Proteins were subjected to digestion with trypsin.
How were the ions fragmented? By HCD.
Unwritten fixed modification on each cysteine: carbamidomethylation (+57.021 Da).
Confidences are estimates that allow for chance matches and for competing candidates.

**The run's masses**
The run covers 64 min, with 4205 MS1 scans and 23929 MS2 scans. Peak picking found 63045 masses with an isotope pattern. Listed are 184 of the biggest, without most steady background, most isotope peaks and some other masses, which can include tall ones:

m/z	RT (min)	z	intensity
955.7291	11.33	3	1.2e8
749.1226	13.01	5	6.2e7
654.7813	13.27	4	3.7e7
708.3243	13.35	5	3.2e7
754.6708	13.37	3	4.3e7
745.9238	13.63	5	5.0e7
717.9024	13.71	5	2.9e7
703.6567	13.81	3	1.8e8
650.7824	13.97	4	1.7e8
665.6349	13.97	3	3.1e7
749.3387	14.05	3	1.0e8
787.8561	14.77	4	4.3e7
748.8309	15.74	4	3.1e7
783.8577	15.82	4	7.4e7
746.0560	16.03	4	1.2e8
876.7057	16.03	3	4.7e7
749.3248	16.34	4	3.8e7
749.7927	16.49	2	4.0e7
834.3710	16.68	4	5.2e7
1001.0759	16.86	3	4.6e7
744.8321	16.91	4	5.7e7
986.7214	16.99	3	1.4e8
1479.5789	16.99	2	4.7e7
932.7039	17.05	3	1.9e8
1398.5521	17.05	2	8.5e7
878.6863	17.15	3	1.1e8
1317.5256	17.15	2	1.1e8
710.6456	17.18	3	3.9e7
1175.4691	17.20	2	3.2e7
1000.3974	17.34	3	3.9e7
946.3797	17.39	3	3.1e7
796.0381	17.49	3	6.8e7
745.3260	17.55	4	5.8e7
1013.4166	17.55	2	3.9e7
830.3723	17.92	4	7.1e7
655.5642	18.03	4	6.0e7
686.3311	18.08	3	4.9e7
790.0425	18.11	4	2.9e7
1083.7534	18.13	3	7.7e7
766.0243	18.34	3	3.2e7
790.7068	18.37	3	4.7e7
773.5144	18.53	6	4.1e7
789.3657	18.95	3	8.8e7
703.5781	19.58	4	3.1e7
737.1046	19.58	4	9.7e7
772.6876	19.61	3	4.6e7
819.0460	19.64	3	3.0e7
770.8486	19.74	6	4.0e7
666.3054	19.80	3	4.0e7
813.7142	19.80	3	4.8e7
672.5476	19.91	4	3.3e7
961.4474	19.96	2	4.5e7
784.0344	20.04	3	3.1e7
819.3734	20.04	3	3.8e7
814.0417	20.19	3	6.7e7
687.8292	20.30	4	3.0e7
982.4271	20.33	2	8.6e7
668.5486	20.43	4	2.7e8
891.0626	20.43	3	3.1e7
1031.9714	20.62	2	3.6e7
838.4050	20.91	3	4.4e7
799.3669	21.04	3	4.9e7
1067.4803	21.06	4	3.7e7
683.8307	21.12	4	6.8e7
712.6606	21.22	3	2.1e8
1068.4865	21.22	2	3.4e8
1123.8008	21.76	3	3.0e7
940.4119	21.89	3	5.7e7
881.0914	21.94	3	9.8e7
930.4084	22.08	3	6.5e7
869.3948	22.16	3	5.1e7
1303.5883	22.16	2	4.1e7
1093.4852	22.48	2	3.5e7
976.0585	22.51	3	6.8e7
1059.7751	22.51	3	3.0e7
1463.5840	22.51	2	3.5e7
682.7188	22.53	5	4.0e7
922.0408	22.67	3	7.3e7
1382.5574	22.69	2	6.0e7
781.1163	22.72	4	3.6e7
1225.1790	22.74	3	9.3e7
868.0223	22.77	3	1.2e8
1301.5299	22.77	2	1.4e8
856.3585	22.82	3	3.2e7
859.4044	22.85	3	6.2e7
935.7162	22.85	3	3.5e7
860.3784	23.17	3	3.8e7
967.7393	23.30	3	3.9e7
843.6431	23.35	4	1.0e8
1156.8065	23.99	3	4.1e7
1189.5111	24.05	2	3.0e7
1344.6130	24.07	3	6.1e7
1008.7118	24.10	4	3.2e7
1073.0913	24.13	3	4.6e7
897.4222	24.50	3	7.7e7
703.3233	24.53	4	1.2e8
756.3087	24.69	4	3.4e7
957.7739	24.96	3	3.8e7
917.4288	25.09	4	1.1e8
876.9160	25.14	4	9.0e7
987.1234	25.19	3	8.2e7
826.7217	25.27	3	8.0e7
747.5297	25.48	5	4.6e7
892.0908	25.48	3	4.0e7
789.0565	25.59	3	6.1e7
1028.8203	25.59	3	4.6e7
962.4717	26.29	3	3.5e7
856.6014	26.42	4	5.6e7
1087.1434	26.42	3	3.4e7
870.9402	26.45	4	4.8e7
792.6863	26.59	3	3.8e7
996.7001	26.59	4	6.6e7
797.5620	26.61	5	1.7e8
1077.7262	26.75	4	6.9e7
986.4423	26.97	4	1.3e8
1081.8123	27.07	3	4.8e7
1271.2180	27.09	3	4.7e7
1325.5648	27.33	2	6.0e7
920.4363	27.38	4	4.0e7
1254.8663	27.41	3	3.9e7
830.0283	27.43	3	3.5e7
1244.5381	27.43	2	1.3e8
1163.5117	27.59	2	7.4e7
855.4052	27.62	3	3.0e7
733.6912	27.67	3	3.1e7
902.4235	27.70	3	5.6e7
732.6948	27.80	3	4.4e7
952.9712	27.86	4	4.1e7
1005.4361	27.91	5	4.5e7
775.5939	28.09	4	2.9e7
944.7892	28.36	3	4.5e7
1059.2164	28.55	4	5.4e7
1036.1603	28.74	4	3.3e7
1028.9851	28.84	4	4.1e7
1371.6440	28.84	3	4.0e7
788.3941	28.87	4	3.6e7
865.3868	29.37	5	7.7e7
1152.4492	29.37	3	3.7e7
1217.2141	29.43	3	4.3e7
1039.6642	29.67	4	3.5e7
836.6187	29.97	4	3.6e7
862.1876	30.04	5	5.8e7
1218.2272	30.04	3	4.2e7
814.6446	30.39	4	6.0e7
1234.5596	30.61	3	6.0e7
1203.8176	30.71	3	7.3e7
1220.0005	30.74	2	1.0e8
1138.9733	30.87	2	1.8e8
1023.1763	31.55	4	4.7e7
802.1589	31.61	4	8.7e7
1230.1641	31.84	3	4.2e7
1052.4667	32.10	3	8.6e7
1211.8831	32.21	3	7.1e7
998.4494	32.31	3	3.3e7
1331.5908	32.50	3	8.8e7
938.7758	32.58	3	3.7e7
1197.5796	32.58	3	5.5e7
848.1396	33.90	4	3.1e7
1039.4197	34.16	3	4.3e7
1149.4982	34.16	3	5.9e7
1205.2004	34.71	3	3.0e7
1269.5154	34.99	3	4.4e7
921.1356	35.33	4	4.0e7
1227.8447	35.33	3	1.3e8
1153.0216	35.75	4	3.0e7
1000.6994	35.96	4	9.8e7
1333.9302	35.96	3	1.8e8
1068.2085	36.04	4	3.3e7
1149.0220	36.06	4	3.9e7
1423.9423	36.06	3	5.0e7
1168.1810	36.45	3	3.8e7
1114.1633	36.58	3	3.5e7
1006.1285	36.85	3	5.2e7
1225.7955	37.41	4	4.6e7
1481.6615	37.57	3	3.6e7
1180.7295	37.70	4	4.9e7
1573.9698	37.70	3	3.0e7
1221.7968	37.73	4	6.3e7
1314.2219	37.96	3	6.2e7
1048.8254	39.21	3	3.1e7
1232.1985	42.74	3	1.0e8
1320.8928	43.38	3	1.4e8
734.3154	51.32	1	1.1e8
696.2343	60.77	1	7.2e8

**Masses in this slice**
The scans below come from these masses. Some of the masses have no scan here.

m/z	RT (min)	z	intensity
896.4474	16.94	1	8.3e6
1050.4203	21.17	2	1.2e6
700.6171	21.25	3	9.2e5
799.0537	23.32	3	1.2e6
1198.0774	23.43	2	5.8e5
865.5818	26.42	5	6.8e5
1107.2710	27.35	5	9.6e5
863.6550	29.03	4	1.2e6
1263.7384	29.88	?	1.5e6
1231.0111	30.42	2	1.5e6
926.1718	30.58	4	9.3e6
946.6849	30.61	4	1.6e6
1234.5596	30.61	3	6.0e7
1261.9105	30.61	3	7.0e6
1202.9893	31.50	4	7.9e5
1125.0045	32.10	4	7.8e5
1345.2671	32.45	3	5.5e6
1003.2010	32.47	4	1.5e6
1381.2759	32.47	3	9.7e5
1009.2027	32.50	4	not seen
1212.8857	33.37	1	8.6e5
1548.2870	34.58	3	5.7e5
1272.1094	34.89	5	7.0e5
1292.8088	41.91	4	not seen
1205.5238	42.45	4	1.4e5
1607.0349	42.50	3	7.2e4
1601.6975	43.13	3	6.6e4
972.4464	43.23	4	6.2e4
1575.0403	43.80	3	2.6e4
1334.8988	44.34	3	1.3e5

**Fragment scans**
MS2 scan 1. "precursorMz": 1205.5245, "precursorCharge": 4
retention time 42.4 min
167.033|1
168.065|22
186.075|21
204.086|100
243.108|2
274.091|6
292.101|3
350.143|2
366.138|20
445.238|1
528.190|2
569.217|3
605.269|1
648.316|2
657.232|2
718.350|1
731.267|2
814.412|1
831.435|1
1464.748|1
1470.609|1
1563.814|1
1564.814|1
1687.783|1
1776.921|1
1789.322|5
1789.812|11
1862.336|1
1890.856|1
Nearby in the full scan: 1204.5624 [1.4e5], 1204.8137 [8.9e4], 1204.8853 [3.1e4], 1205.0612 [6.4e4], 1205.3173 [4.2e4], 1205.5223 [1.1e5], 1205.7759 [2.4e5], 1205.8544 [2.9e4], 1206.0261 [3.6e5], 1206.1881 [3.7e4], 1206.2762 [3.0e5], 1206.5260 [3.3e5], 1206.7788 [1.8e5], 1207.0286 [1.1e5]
Best candidate: NQNTFLLTTFANVVNVCGNPNM(ox)TCPSNK carrying about 1648 Da of N-glycan of unsettled composition
Confidence in the match: good
Peak assignments:
mz,ion
204.086,oxonium HexNAc
168.065,oxonium HexNAc-2H2O
186.075,oxonium HexNAc-H2O
366.138,oxonium HexHexNAc
1789.812,Y2 2+ 13C
1789.322,Y2 2+
528.190,oxonium Hex2HexNAc
243.108,b_2
605.269,b_5
831.435,b_7
1687.783,Y1 2+
814.412,b_7-NH3
1564.814,b_14 13C
1862.336,Y2+Fuc 2+
445.238,y_4
1776.921,b_16
718.350,b_6
1464.748,b_13
1563.814,b_14

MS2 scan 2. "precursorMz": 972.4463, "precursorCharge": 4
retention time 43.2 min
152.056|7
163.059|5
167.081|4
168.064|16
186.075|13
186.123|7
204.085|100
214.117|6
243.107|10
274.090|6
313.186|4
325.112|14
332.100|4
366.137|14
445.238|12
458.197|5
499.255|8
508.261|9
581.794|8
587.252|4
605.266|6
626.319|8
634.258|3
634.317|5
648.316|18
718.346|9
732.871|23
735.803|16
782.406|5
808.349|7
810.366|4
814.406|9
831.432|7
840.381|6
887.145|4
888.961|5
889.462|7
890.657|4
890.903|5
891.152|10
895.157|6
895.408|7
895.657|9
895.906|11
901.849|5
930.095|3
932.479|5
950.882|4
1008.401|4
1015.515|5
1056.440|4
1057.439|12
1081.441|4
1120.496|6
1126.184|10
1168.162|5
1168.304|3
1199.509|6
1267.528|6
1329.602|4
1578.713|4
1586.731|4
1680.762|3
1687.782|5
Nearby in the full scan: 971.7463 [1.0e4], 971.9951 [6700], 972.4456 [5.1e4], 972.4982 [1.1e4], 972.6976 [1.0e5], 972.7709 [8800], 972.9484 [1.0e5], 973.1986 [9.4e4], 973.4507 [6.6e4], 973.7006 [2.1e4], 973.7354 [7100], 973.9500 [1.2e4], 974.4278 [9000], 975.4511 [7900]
Best candidate: no peptide assigned

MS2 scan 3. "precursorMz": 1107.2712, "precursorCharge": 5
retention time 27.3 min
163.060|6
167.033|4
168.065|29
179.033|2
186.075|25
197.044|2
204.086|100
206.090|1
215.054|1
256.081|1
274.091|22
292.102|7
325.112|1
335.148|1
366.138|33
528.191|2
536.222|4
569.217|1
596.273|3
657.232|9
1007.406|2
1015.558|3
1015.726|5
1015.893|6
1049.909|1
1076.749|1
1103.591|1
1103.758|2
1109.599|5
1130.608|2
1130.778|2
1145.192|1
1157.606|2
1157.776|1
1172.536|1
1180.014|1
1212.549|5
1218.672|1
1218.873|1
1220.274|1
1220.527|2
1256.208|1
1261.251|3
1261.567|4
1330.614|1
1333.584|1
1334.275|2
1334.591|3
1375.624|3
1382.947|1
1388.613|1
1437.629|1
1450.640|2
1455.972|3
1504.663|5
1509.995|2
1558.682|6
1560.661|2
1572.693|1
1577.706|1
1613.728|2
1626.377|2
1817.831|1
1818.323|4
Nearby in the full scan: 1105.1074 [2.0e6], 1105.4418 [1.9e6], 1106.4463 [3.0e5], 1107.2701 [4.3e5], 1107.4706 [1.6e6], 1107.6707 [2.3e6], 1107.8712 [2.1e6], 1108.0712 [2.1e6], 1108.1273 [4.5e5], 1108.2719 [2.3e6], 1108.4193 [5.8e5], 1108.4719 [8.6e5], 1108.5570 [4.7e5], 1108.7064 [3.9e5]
Best candidate: none found

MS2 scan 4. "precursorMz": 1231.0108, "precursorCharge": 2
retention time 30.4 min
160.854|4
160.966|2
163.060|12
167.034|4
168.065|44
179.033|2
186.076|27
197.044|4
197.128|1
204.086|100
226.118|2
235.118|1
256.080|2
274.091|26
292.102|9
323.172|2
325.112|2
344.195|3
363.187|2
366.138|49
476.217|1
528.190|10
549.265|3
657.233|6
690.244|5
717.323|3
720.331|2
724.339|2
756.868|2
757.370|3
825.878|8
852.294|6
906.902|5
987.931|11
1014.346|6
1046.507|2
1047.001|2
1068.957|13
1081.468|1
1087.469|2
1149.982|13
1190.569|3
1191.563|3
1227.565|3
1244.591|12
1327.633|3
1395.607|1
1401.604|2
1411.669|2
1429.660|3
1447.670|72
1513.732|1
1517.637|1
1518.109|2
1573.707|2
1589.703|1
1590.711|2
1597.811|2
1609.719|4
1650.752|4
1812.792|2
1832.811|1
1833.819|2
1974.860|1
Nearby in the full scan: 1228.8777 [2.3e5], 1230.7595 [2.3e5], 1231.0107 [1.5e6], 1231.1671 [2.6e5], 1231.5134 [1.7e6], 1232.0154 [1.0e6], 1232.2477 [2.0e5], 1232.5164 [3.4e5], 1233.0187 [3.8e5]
Best candidate: LTFYGNWSEK plus an N-glycan near 1216 Da; its composition is open
Confidence in the match: good
Peak assignments:
mz,ion
204.086,oxonium HexNAc
1447.670,Y1
366.138,oxonium HexHexNAc
168.065,oxonium HexNAc-2H2O
186.076,oxonium HexNAc-H2O
1068.957,Y5 2+
1244.591,Y0
987.931,Y4 2+
528.190,oxonium Hex2HexNAc
825.878,Y2 2+
906.902,Y3 2+
1650.752,Y2
549.265,y_4
344.195,b_3-H2O
724.339,Y1 2+
720.331,y_6
1812.792,Y3
363.187,y_3
1974.860,Y4
1081.468,b_9-NH3
197.128,b_2-H2O

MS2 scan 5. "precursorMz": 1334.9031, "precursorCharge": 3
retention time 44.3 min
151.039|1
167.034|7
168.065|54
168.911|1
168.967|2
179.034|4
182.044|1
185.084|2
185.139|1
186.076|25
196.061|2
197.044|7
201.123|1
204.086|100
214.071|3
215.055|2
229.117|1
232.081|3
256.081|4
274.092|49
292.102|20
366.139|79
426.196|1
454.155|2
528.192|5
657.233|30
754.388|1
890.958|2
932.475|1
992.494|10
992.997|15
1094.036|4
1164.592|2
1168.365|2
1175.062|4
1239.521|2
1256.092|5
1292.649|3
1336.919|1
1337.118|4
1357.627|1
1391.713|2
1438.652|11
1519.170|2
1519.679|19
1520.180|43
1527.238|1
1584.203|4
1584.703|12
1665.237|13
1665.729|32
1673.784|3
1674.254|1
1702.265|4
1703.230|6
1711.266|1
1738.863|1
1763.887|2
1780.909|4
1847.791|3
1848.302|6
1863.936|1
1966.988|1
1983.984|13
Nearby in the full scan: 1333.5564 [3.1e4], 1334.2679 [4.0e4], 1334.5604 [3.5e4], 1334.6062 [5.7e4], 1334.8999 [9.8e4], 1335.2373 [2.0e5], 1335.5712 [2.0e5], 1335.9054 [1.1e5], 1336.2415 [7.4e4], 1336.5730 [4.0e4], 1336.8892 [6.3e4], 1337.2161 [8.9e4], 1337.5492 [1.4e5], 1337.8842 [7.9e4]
Best candidate: DLQSLEDILHQVENK plus an N-glycan near 2222 Da; its composition is open
Confidence in the match: good
Peak assignments:
mz,ion
204.086,oxonium HexNAc
366.139,oxonium HexHexNAc
168.065,oxonium HexNAc-2H2O
274.092,oxonium NeuAc-H2O
657.233,oxonium HexHexNAcNeuAc
186.076,oxonium HexNAc-H2O
292.102,oxonium NeuAc
992.997,Y1 2+ 13C
1983.984,Y1
992.494,Y1 2+
1256.092,Y4 2+
528.192,oxonium Hex2HexNAc
1175.062,Y3 2+
1094.036,Y2 2+
1780.909,Y0
1337.118,Y5 2+
1292.649,b_11
1164.592,b_10
890.958,Y0 2+
1391.713,b_12
426.196,b_4-H2O
229.117,b_2
201.123,a_2
754.388,y_6

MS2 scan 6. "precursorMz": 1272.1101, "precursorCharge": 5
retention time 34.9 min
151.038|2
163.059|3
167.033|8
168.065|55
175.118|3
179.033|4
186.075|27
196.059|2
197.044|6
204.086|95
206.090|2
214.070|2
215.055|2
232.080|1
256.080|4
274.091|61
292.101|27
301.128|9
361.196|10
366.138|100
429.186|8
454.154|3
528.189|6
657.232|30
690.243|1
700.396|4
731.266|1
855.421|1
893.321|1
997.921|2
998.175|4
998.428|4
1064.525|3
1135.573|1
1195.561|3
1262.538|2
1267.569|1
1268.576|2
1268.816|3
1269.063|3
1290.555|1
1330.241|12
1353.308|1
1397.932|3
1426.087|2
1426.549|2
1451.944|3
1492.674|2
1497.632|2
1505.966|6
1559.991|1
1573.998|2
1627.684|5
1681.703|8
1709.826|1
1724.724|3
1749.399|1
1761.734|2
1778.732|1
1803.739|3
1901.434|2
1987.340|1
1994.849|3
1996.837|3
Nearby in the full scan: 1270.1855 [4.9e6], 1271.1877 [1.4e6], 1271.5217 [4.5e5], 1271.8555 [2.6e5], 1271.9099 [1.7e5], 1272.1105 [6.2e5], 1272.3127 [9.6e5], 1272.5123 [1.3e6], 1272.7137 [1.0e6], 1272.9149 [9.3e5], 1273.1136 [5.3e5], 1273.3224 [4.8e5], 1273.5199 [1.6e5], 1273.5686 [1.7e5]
Best candidate: unidentified

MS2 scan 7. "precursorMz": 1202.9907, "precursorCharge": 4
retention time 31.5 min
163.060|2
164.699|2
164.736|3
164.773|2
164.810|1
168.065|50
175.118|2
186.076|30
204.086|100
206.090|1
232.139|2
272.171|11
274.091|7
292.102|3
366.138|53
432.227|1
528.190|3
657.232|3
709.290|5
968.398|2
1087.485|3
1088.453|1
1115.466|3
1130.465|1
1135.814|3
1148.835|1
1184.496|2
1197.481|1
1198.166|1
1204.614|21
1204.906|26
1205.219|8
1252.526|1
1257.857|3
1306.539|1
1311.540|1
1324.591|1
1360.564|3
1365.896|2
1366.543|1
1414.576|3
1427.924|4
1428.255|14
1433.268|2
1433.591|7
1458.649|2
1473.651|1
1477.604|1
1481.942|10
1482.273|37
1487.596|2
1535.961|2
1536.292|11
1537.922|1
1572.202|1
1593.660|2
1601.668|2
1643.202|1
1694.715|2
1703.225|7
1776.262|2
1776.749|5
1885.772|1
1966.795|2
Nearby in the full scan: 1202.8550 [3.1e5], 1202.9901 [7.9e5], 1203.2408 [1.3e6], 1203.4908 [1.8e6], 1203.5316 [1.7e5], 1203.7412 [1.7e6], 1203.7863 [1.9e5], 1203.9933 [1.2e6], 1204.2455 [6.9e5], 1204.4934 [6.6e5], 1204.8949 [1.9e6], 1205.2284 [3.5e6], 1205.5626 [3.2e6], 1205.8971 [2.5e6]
Best candidate: GGNSNGALCHFPFLYNNHNYTDCTSEGR carrying about 1607 Da of N-glycan of unsettled composition
Confidence in the match: good
Peak assignments:
mz,ion
204.086,oxonium HexNAc
366.138,oxonium HexHexNAc
168.065,oxonium HexNAc-2H2O
186.076,oxonium HexNAc-H2O
1703.225,Y1 2+
709.290,y_6
1115.466,b_11
1135.814,Y1 3+
528.190,oxonium Hex2HexNAc
232.139,y_2
175.118,y_1
1184.496,Y1+Fuc 3+
968.398,b_10
1966.795,Y4 2+
1601.668,Y0 2+
1885.772,Y3 2+
1311.540,Y4 3+
1477.604,b_26-NH3 2+

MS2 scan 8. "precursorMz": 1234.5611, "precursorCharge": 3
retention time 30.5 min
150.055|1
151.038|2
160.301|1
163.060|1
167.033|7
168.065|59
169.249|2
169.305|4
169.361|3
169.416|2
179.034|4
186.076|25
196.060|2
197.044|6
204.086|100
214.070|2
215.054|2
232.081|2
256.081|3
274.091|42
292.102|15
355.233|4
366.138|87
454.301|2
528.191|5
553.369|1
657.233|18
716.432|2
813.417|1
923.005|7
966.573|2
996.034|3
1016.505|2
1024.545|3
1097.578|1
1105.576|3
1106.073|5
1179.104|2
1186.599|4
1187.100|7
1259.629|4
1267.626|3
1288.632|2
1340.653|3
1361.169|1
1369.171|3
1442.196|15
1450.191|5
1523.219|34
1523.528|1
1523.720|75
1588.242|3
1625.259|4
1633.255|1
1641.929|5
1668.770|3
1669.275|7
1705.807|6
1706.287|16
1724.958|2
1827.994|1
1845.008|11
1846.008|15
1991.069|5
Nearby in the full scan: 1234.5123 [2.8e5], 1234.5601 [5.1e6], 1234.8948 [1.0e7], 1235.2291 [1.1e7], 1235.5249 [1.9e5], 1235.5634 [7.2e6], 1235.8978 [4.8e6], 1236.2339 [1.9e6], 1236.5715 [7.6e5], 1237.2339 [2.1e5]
Best candidate: LLQVVYLHSNN(HexNAc4Hex5Fuc1NeuAc1)ITK
Confidence in the match: good
Peak assignments:
mz,ion
204.086,oxonium HexNAc
366.138,oxonium HexHexNAc
168.065,oxonium HexNAc-2H2O
274.091,oxonium NeuAc-H2O
186.076,oxonium HexNAc-H2O
657.233,oxonium HexHexNAcNeuAc
292.102,oxonium NeuAc
1846.008,Y1 13C
1845.008,Y1
1187.100,Y4 2+ 13C
923.005,Y1 2+
1641.929,Y0
1991.069,Y1+Fuc
1106.073,Y3 2+ 13C
528.191,oxonium Hex2HexNAc
1186.599,Y4 2+
355.233,b_3
1024.545,Y2 2+
996.034,Y1+Fuc 2+
1105.576,Y3 2+
1267.626,Y5 2+
966.573,b_8
454.301,b_4
716.432,b_6
1097.578,Y2+Fuc 2+
813.417,y_7
553.369,b_5

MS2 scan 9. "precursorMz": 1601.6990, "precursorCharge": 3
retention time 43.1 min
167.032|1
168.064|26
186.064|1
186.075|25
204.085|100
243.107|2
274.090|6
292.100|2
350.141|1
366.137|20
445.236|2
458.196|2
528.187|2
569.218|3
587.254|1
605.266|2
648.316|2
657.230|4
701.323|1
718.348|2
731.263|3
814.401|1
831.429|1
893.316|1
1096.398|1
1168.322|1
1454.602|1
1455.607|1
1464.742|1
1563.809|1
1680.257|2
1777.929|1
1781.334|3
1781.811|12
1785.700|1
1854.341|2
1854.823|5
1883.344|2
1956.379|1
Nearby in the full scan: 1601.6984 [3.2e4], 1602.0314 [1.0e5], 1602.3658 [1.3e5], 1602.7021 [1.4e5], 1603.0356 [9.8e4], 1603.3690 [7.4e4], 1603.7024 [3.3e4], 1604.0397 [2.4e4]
Best candidate: none found

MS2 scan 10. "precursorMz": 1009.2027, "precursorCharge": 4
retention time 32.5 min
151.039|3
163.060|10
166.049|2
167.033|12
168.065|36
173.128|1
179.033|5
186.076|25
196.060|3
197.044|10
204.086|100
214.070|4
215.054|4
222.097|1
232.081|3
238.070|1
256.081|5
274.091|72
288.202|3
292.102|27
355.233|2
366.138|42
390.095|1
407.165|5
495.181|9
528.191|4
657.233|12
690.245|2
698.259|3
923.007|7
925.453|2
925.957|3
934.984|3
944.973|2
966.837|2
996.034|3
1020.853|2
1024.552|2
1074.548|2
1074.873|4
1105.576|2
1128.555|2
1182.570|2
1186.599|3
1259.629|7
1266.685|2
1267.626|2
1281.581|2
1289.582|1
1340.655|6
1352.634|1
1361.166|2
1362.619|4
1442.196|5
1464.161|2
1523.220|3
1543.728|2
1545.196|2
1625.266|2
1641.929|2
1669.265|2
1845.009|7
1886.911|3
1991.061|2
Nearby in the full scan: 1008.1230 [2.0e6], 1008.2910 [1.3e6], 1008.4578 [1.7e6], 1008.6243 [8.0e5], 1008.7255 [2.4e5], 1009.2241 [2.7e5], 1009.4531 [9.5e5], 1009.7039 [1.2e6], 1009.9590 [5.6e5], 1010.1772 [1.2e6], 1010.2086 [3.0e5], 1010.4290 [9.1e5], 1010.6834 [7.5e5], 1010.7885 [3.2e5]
Best candidate: unknown

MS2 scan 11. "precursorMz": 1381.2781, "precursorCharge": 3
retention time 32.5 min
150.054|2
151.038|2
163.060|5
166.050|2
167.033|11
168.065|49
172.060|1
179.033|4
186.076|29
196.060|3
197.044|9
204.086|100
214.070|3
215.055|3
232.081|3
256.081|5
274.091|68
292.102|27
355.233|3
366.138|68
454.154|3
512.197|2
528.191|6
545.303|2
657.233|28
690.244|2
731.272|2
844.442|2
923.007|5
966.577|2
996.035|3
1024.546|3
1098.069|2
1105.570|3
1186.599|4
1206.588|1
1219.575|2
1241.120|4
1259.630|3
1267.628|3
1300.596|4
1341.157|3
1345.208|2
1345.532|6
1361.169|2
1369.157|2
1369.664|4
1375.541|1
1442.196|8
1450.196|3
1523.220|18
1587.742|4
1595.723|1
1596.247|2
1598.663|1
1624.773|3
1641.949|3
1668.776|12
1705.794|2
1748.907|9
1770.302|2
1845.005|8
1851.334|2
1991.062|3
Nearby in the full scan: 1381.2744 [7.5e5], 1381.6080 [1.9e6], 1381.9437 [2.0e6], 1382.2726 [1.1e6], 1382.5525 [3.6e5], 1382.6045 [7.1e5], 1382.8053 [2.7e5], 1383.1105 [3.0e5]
Best candidate: unknown

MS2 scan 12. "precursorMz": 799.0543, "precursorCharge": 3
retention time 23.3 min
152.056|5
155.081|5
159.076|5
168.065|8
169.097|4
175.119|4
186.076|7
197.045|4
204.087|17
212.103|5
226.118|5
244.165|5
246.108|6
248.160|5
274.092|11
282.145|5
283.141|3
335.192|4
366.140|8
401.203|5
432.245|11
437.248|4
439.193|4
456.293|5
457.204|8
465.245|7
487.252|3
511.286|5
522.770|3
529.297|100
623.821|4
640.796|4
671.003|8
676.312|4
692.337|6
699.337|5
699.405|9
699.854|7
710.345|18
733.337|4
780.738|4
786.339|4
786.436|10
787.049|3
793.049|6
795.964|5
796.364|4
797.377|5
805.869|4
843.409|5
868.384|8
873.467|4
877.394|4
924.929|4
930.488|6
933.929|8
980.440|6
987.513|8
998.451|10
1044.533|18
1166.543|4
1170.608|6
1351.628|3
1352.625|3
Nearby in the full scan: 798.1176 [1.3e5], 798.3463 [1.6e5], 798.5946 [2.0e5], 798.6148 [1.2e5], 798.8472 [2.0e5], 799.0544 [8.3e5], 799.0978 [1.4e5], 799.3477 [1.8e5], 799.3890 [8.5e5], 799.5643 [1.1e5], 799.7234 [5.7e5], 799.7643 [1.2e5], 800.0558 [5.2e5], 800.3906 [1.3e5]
Best candidate: TGSPGGPGVSGGSPAGGAGGGSSGLPPSTK
Confidence in the match: firm
Peak assignments:
mz,ion
529.297,y_5
710.345,b_9
1044.533,y_12
432.245,y_4
786.436,y_8
998.451,b_13
699.405,y_7
987.513,y_11
457.204,b_6
465.245,internal PGGPGV
246.108,b_3
930.488,y_10
692.337,b_9-H2O
793.049,precursor-H2O 3+
980.440,b_13-H2O
797.377,b_10
155.081,internal PG
212.103,internal PGG
226.118,internal PAG
511.286,y_5-H2O
248.160,y_2
282.145,internal PPS
159.076,b_2
843.409,y_21 2+
1166.543,b_15
873.467,y_9
169.097,internal PA
439.193,b_6-H2O
335.192,y_3
1352.625,b_18 13C
1351.628,b_18
522.770,y_12 2+
283.141,internal PAGG

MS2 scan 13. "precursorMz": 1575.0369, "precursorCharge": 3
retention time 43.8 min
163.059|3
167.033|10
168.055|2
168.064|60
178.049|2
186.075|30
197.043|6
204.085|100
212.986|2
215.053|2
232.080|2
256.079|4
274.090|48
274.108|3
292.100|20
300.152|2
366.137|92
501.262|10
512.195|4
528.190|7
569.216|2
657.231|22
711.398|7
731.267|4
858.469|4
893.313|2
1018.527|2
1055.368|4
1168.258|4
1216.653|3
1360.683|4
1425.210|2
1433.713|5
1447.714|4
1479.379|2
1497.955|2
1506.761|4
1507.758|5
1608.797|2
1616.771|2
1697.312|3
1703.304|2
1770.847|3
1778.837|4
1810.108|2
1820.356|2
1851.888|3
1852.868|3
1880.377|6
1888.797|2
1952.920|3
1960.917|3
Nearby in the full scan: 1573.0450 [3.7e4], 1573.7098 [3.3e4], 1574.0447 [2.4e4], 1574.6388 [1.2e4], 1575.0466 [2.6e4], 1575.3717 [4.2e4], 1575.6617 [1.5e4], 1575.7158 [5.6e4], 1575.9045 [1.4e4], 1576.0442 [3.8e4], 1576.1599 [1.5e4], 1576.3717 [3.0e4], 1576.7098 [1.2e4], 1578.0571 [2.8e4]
Best candidate: LEGLLLGYGSN(HexNAc4Hex5Fuc1NeuAc1)VSPNQYFPLPAEGK
Confidence in the match: good
Peak assignments:
mz,ion
204.085,oxonium HexNAc
366.137,oxonium HexHexNAc
168.064,oxonium HexNAc-2H2O
274.090,oxonium NeuAc-H2O
186.075,oxonium HexNAc-H2O
657.231,oxonium HexHexNAcNeuAc
292.100,oxonium NeuAc
501.262,y_5
528.190,oxonium Hex2HexNAc
711.398,y_7
1433.713,Y1 2+
1360.683,y_12
858.469,y_8
512.195,oxonium HexHexNAcFuc
1506.761,Y1+Fuc 2+
1447.714,y_13
1697.312,Y4 2+
1216.653,b_12
300.152,b_3

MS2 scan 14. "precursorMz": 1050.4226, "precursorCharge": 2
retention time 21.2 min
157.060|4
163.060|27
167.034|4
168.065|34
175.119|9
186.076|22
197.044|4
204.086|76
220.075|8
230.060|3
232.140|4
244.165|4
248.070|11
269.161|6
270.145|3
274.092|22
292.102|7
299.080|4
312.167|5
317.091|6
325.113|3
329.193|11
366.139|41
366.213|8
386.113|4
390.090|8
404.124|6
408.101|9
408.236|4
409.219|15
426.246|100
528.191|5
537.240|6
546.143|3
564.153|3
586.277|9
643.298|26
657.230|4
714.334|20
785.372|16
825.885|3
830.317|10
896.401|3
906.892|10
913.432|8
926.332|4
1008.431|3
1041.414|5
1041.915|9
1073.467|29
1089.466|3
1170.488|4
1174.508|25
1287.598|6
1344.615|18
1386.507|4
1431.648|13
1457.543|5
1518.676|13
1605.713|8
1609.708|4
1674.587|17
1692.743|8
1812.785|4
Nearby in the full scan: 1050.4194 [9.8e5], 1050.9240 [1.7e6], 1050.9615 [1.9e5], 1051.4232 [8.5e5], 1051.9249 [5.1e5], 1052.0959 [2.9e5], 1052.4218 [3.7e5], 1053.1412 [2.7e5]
Best candidate: CSCSSSSGLTCQAAGCPPGR
Confidence in the match: firm
Peak assignments:
mz,ion
426.246,y_4
1073.467,y_10
643.298,y_6
1174.508,y_11
714.334,y_7
1344.615,y_13
1674.587,b_16
785.372,y_8
409.219,y_4-NH3
1518.676,y_15
1431.648,y_14
329.193,y_3
248.070,b_2
408.101,b_3
175.119,y_1
1041.915,precursor-NH3 2+
586.277,y_5
220.075,a_2
390.090,b_3-H2O
913.432,y_9
1605.713,y_16
1692.743,y_17
1287.598,y_12
537.240,y_10 2+
312.167,y_3-NH3
1041.414,precursor-H2O 2+
1457.543,b_14
408.236,y_4-H2O
232.140,y_2
1386.507,b_13
926.332,b_9
564.153,b_5-H2O
230.060,b_2-H2O
896.401,y_9-NH3

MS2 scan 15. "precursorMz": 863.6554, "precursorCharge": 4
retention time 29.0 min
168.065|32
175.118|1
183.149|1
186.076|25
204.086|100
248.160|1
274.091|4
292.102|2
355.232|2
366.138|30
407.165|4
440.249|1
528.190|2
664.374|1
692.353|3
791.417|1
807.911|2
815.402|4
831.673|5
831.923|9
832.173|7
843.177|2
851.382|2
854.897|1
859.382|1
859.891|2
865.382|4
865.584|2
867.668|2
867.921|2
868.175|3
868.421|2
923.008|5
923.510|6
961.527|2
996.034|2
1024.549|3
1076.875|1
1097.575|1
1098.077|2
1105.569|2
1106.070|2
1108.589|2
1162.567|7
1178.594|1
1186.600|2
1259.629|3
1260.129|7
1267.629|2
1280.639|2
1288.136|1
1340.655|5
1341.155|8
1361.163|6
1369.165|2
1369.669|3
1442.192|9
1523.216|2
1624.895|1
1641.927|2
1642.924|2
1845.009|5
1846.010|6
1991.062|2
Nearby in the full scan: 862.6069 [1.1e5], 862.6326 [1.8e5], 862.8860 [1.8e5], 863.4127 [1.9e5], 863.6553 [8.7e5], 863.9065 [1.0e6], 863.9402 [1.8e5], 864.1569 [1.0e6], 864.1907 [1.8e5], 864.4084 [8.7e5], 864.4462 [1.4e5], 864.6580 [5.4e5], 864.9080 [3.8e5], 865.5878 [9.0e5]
Best candidate: none found

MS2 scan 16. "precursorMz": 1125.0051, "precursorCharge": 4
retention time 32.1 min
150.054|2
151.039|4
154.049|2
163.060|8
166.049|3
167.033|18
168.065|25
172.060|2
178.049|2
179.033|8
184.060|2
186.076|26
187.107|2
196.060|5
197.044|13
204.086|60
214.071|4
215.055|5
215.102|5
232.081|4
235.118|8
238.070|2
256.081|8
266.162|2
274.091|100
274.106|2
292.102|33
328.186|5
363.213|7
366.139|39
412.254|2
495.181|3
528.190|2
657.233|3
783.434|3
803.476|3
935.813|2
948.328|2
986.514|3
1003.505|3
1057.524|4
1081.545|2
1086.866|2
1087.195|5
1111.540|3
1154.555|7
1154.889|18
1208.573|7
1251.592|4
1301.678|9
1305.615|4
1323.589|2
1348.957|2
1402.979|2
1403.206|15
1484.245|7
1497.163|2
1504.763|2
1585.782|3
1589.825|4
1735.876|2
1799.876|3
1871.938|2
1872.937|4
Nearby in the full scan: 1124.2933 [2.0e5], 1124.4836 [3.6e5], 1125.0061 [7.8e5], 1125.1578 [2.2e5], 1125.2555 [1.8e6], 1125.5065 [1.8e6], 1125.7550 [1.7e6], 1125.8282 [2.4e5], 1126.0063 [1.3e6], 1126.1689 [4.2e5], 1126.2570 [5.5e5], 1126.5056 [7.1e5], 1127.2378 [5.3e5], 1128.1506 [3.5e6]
Best candidate: no reliable match

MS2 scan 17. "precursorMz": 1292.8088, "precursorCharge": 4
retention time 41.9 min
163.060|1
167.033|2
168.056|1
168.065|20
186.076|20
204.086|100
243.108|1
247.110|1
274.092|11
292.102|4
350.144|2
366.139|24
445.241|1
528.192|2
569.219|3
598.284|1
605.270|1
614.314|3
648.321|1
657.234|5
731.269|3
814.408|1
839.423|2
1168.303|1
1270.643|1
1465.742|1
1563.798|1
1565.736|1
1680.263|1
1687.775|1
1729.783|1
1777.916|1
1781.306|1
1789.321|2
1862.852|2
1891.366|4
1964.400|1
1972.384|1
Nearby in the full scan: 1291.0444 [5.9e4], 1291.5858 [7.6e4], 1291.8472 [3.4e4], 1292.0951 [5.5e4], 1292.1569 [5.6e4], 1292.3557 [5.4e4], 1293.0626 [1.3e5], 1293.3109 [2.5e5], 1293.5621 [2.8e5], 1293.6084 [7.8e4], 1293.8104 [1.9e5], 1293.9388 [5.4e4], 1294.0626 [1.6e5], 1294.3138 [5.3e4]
Best candidate: unknown

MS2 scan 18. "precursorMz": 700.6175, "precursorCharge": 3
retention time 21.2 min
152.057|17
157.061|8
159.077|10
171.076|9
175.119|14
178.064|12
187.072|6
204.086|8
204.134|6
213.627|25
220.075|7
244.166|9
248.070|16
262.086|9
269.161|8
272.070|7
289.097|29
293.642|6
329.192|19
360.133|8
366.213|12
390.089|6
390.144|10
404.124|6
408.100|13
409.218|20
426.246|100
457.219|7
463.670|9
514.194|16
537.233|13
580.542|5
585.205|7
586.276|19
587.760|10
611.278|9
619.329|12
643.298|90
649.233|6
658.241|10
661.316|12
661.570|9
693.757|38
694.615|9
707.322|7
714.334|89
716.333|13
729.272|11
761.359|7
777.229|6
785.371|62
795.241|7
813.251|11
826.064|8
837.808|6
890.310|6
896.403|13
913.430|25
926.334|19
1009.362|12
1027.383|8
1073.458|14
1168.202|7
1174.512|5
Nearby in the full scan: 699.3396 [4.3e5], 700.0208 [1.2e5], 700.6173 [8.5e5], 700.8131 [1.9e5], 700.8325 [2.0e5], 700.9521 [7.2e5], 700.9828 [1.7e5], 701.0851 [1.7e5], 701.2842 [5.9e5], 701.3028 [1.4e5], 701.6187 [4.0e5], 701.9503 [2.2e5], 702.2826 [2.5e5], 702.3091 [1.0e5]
The same neutral mass as scan 14, in a different charge state and at about the same time. Recurring here: that scan's y_5, y_6, y_7, y_8, y_9, y_10, y_10 2+ and y_11.
Best candidate: CSCSSSSGLTCQAAGCPPGR
Confidence in the match: firm
Peak assignments:
mz,ion
426.246,y_4
643.298,y_6
714.334,y_7
785.371,y_8
289.097,internal CQ
213.627,y_4 2+
913.430,y_9
409.218,y_4-NH3
926.334,b_9
586.276,y_5
329.192,y_3
248.070,b_2
175.119,y_1
1073.458,y_10
896.403,y_9-NH3
716.333,y_14 2+
408.100,b_3
537.233,y_10 2+
1009.362,b_10-H2O
813.251,b_8
587.760,y_11 2+
390.144,internal TCQ
262.086,internal TC
694.615,precursor-H2O 3+
360.133,internal CQA
1027.383,b_10
220.075,a_2
457.219,y_9 2+
707.322,y_14-H2O 2+
795.241,b_8-H2O
390.089,b_3-H2O
293.642,y_5 2+
1174.512,y_11

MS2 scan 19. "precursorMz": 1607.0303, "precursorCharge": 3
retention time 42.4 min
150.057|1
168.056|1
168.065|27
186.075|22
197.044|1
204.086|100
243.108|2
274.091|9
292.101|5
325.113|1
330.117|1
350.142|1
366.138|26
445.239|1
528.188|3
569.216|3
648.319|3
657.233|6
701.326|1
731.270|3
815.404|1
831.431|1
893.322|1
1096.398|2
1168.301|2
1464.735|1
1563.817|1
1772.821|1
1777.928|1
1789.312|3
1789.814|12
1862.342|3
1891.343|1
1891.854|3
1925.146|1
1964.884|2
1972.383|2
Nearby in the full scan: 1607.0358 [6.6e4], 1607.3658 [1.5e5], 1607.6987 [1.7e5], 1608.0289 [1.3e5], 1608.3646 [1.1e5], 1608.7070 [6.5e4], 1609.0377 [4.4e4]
Best candidate: unknown

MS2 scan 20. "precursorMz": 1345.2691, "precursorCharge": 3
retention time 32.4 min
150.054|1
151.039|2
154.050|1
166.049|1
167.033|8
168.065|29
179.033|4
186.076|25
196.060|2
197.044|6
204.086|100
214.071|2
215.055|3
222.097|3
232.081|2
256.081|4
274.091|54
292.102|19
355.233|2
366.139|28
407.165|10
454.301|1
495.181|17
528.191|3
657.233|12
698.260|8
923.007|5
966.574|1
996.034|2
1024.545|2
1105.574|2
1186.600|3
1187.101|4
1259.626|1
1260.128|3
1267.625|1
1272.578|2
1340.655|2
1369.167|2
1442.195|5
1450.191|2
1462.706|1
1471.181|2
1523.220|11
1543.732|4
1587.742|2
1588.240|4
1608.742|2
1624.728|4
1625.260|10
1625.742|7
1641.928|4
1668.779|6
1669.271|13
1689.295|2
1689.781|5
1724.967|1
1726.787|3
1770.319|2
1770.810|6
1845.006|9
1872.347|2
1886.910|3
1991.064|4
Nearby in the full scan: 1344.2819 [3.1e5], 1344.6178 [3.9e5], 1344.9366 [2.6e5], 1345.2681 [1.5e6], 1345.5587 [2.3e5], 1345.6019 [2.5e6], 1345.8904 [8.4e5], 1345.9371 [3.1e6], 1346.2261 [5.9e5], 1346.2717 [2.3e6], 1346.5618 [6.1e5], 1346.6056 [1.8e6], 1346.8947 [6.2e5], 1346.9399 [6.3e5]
Best candidate: LLQVVYLHSNN(HexNAc5Hex4Fuc1NeuAc2)ITK
Confidence in the match: good
Peak assignments:
mz,ion
204.086,oxonium HexNAc
274.091,oxonium NeuAc-H2O
168.065,oxonium HexNAc-2H2O
366.139,oxonium HexHexNAc
186.076,oxonium HexNAc-H2O
292.102,oxonium NeuAc
657.233,oxonium HexHexNAcNeuAc
1845.006,Y1
923.007,Y1 2+
1187.101,Y4 2+ 13C
1641.928,Y0
1991.064,Y1+Fuc
528.191,oxonium Hex2HexNAc
1186.600,Y4 2+
1024.545,Y2 2+
1105.574,Y3 2+
355.233,b_3
996.034,Y1+Fuc 2+
1267.625,Y5 2+
966.574,b_8
454.301,b_4

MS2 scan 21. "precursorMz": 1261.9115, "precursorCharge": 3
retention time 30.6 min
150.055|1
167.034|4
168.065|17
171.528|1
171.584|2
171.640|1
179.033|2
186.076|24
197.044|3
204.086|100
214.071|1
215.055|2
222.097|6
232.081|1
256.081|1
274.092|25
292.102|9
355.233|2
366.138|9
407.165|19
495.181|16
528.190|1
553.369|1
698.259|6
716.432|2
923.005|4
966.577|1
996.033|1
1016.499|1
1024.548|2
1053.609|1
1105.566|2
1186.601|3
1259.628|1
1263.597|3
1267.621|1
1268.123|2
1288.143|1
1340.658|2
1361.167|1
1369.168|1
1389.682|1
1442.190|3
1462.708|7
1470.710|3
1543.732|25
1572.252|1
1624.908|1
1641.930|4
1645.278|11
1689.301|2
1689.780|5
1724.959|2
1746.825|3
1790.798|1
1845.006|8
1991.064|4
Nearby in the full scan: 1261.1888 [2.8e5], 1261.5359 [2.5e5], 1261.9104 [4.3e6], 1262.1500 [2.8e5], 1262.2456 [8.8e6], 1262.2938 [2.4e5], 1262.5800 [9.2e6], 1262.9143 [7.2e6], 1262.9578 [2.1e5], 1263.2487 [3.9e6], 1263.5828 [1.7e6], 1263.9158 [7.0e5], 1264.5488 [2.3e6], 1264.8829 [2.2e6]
Best candidate: LLQVVYLHSNN(HexNAc6Hex3Fuc1NeuAc1)ITK
Confidence in the match: good
Peak assignments:
mz,ion
204.086,oxonium HexNAc
274.092,oxonium NeuAc-H2O
186.076,oxonium HexNAc-H2O
168.065,oxonium HexNAc-2H2O
366.138,oxonium HexHexNAc
292.102,oxonium NeuAc
1845.006,Y1
923.005,Y1 2+
1991.064,Y1+Fuc
1641.930,Y0
1186.601,Y4 2+
1024.548,Y2 2+
355.233,b_3
1105.566,Y3 2+
1268.123,Y5 2+ 13C
716.432,b_6
528.190,oxonium Hex2HexNAc
996.033,Y1+Fuc 2+
1267.621,Y5 2+
1053.609,b_9
966.577,b_8
553.369,b_5

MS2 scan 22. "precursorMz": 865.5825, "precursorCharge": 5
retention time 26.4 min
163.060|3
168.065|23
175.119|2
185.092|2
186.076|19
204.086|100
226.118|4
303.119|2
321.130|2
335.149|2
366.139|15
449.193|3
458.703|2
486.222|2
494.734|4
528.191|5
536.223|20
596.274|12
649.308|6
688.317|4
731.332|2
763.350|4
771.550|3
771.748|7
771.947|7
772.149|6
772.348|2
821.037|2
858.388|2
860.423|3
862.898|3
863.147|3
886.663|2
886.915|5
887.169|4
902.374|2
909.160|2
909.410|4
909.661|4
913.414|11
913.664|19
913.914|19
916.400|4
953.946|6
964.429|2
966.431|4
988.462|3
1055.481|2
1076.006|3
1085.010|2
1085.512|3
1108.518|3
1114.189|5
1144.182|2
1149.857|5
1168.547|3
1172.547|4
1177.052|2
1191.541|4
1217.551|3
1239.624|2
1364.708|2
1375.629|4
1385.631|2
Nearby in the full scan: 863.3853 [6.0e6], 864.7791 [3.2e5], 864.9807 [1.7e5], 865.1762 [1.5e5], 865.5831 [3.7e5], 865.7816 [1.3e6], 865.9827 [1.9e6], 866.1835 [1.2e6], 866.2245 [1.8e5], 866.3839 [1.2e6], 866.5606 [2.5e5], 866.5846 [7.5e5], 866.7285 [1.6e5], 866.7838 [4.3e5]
Best candidate: no reliable match

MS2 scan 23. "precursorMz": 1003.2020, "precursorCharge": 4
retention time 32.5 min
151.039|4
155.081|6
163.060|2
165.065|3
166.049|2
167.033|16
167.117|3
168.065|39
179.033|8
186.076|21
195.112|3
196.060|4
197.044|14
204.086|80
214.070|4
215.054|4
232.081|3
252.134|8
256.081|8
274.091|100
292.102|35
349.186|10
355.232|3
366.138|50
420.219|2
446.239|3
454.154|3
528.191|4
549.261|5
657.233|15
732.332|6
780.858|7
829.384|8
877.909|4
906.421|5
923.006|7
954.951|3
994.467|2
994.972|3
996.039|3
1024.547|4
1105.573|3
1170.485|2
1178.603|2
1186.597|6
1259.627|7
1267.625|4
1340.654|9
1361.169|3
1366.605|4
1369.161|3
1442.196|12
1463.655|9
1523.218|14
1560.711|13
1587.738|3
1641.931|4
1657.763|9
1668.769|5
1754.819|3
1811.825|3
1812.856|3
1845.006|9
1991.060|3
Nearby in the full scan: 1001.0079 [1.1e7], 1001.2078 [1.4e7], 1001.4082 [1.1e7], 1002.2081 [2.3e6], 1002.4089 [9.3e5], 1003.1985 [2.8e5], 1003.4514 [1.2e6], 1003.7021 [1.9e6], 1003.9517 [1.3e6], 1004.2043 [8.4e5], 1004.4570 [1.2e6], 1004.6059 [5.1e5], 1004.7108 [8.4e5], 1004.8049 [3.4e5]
Best candidate: no confident match

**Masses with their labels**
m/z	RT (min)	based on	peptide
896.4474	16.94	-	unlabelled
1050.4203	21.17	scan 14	CSCSSSSGLTCQAAGCPPGR
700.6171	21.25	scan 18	CSCSSSSGLTCQAAGCPPGR
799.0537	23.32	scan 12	TGSPGGPGVSGGSPAGGAGGGSSGLPPSTK
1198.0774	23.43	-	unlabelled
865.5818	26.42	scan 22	unlabelled
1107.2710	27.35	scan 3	unlabelled
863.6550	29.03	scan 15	unlabelled
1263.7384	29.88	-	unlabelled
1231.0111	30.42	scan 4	LTFYGNWSEK with an N-glycan of about 1216 Da, composition not settled
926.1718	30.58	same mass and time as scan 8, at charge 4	LLQVVYLHSNN(HexNAc4Hex5Fuc1NeuAc1)ITK
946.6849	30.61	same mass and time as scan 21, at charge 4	LLQVVYLHSNN(HexNAc6Hex3Fuc1NeuAc1)ITK
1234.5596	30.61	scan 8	LLQVVYLHSNN(HexNAc4Hex5Fuc1NeuAc1)ITK
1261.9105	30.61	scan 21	LLQVVYLHSNN(HexNAc6Hex3Fuc1NeuAc1)ITK
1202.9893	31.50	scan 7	GGNSNGALCHFPFLYNNHNYTDCTSEGR carrying about 1607 Da of N-glycan of unsettled composition
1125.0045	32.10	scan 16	unlabelled
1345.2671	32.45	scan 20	LLQVVYLHSNN(HexNAc5Hex4Fuc1NeuAc2)ITK
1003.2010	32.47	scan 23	unlabelled
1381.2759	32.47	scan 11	unlabelled
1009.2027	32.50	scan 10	unlabelled
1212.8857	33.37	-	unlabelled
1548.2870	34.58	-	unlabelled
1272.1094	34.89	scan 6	unlabelled
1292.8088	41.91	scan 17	unlabelled
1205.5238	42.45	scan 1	NQNTFLLTTFANVVNVCGNPNM(ox)TCPSNK carrying about 1648 Da of N-glycan of unsettled composition
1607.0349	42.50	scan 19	unlabelled
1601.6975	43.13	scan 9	unlabelled
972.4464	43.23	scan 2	unlabelled
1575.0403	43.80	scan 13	LEGLLLGYGSN(HexNAc4Hex5Fuc1NeuAc1)VSPNQYFPLPAEGK
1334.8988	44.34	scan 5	DLQSLEDILHQVENK with an N-glycan of about 2222 Da, composition not settled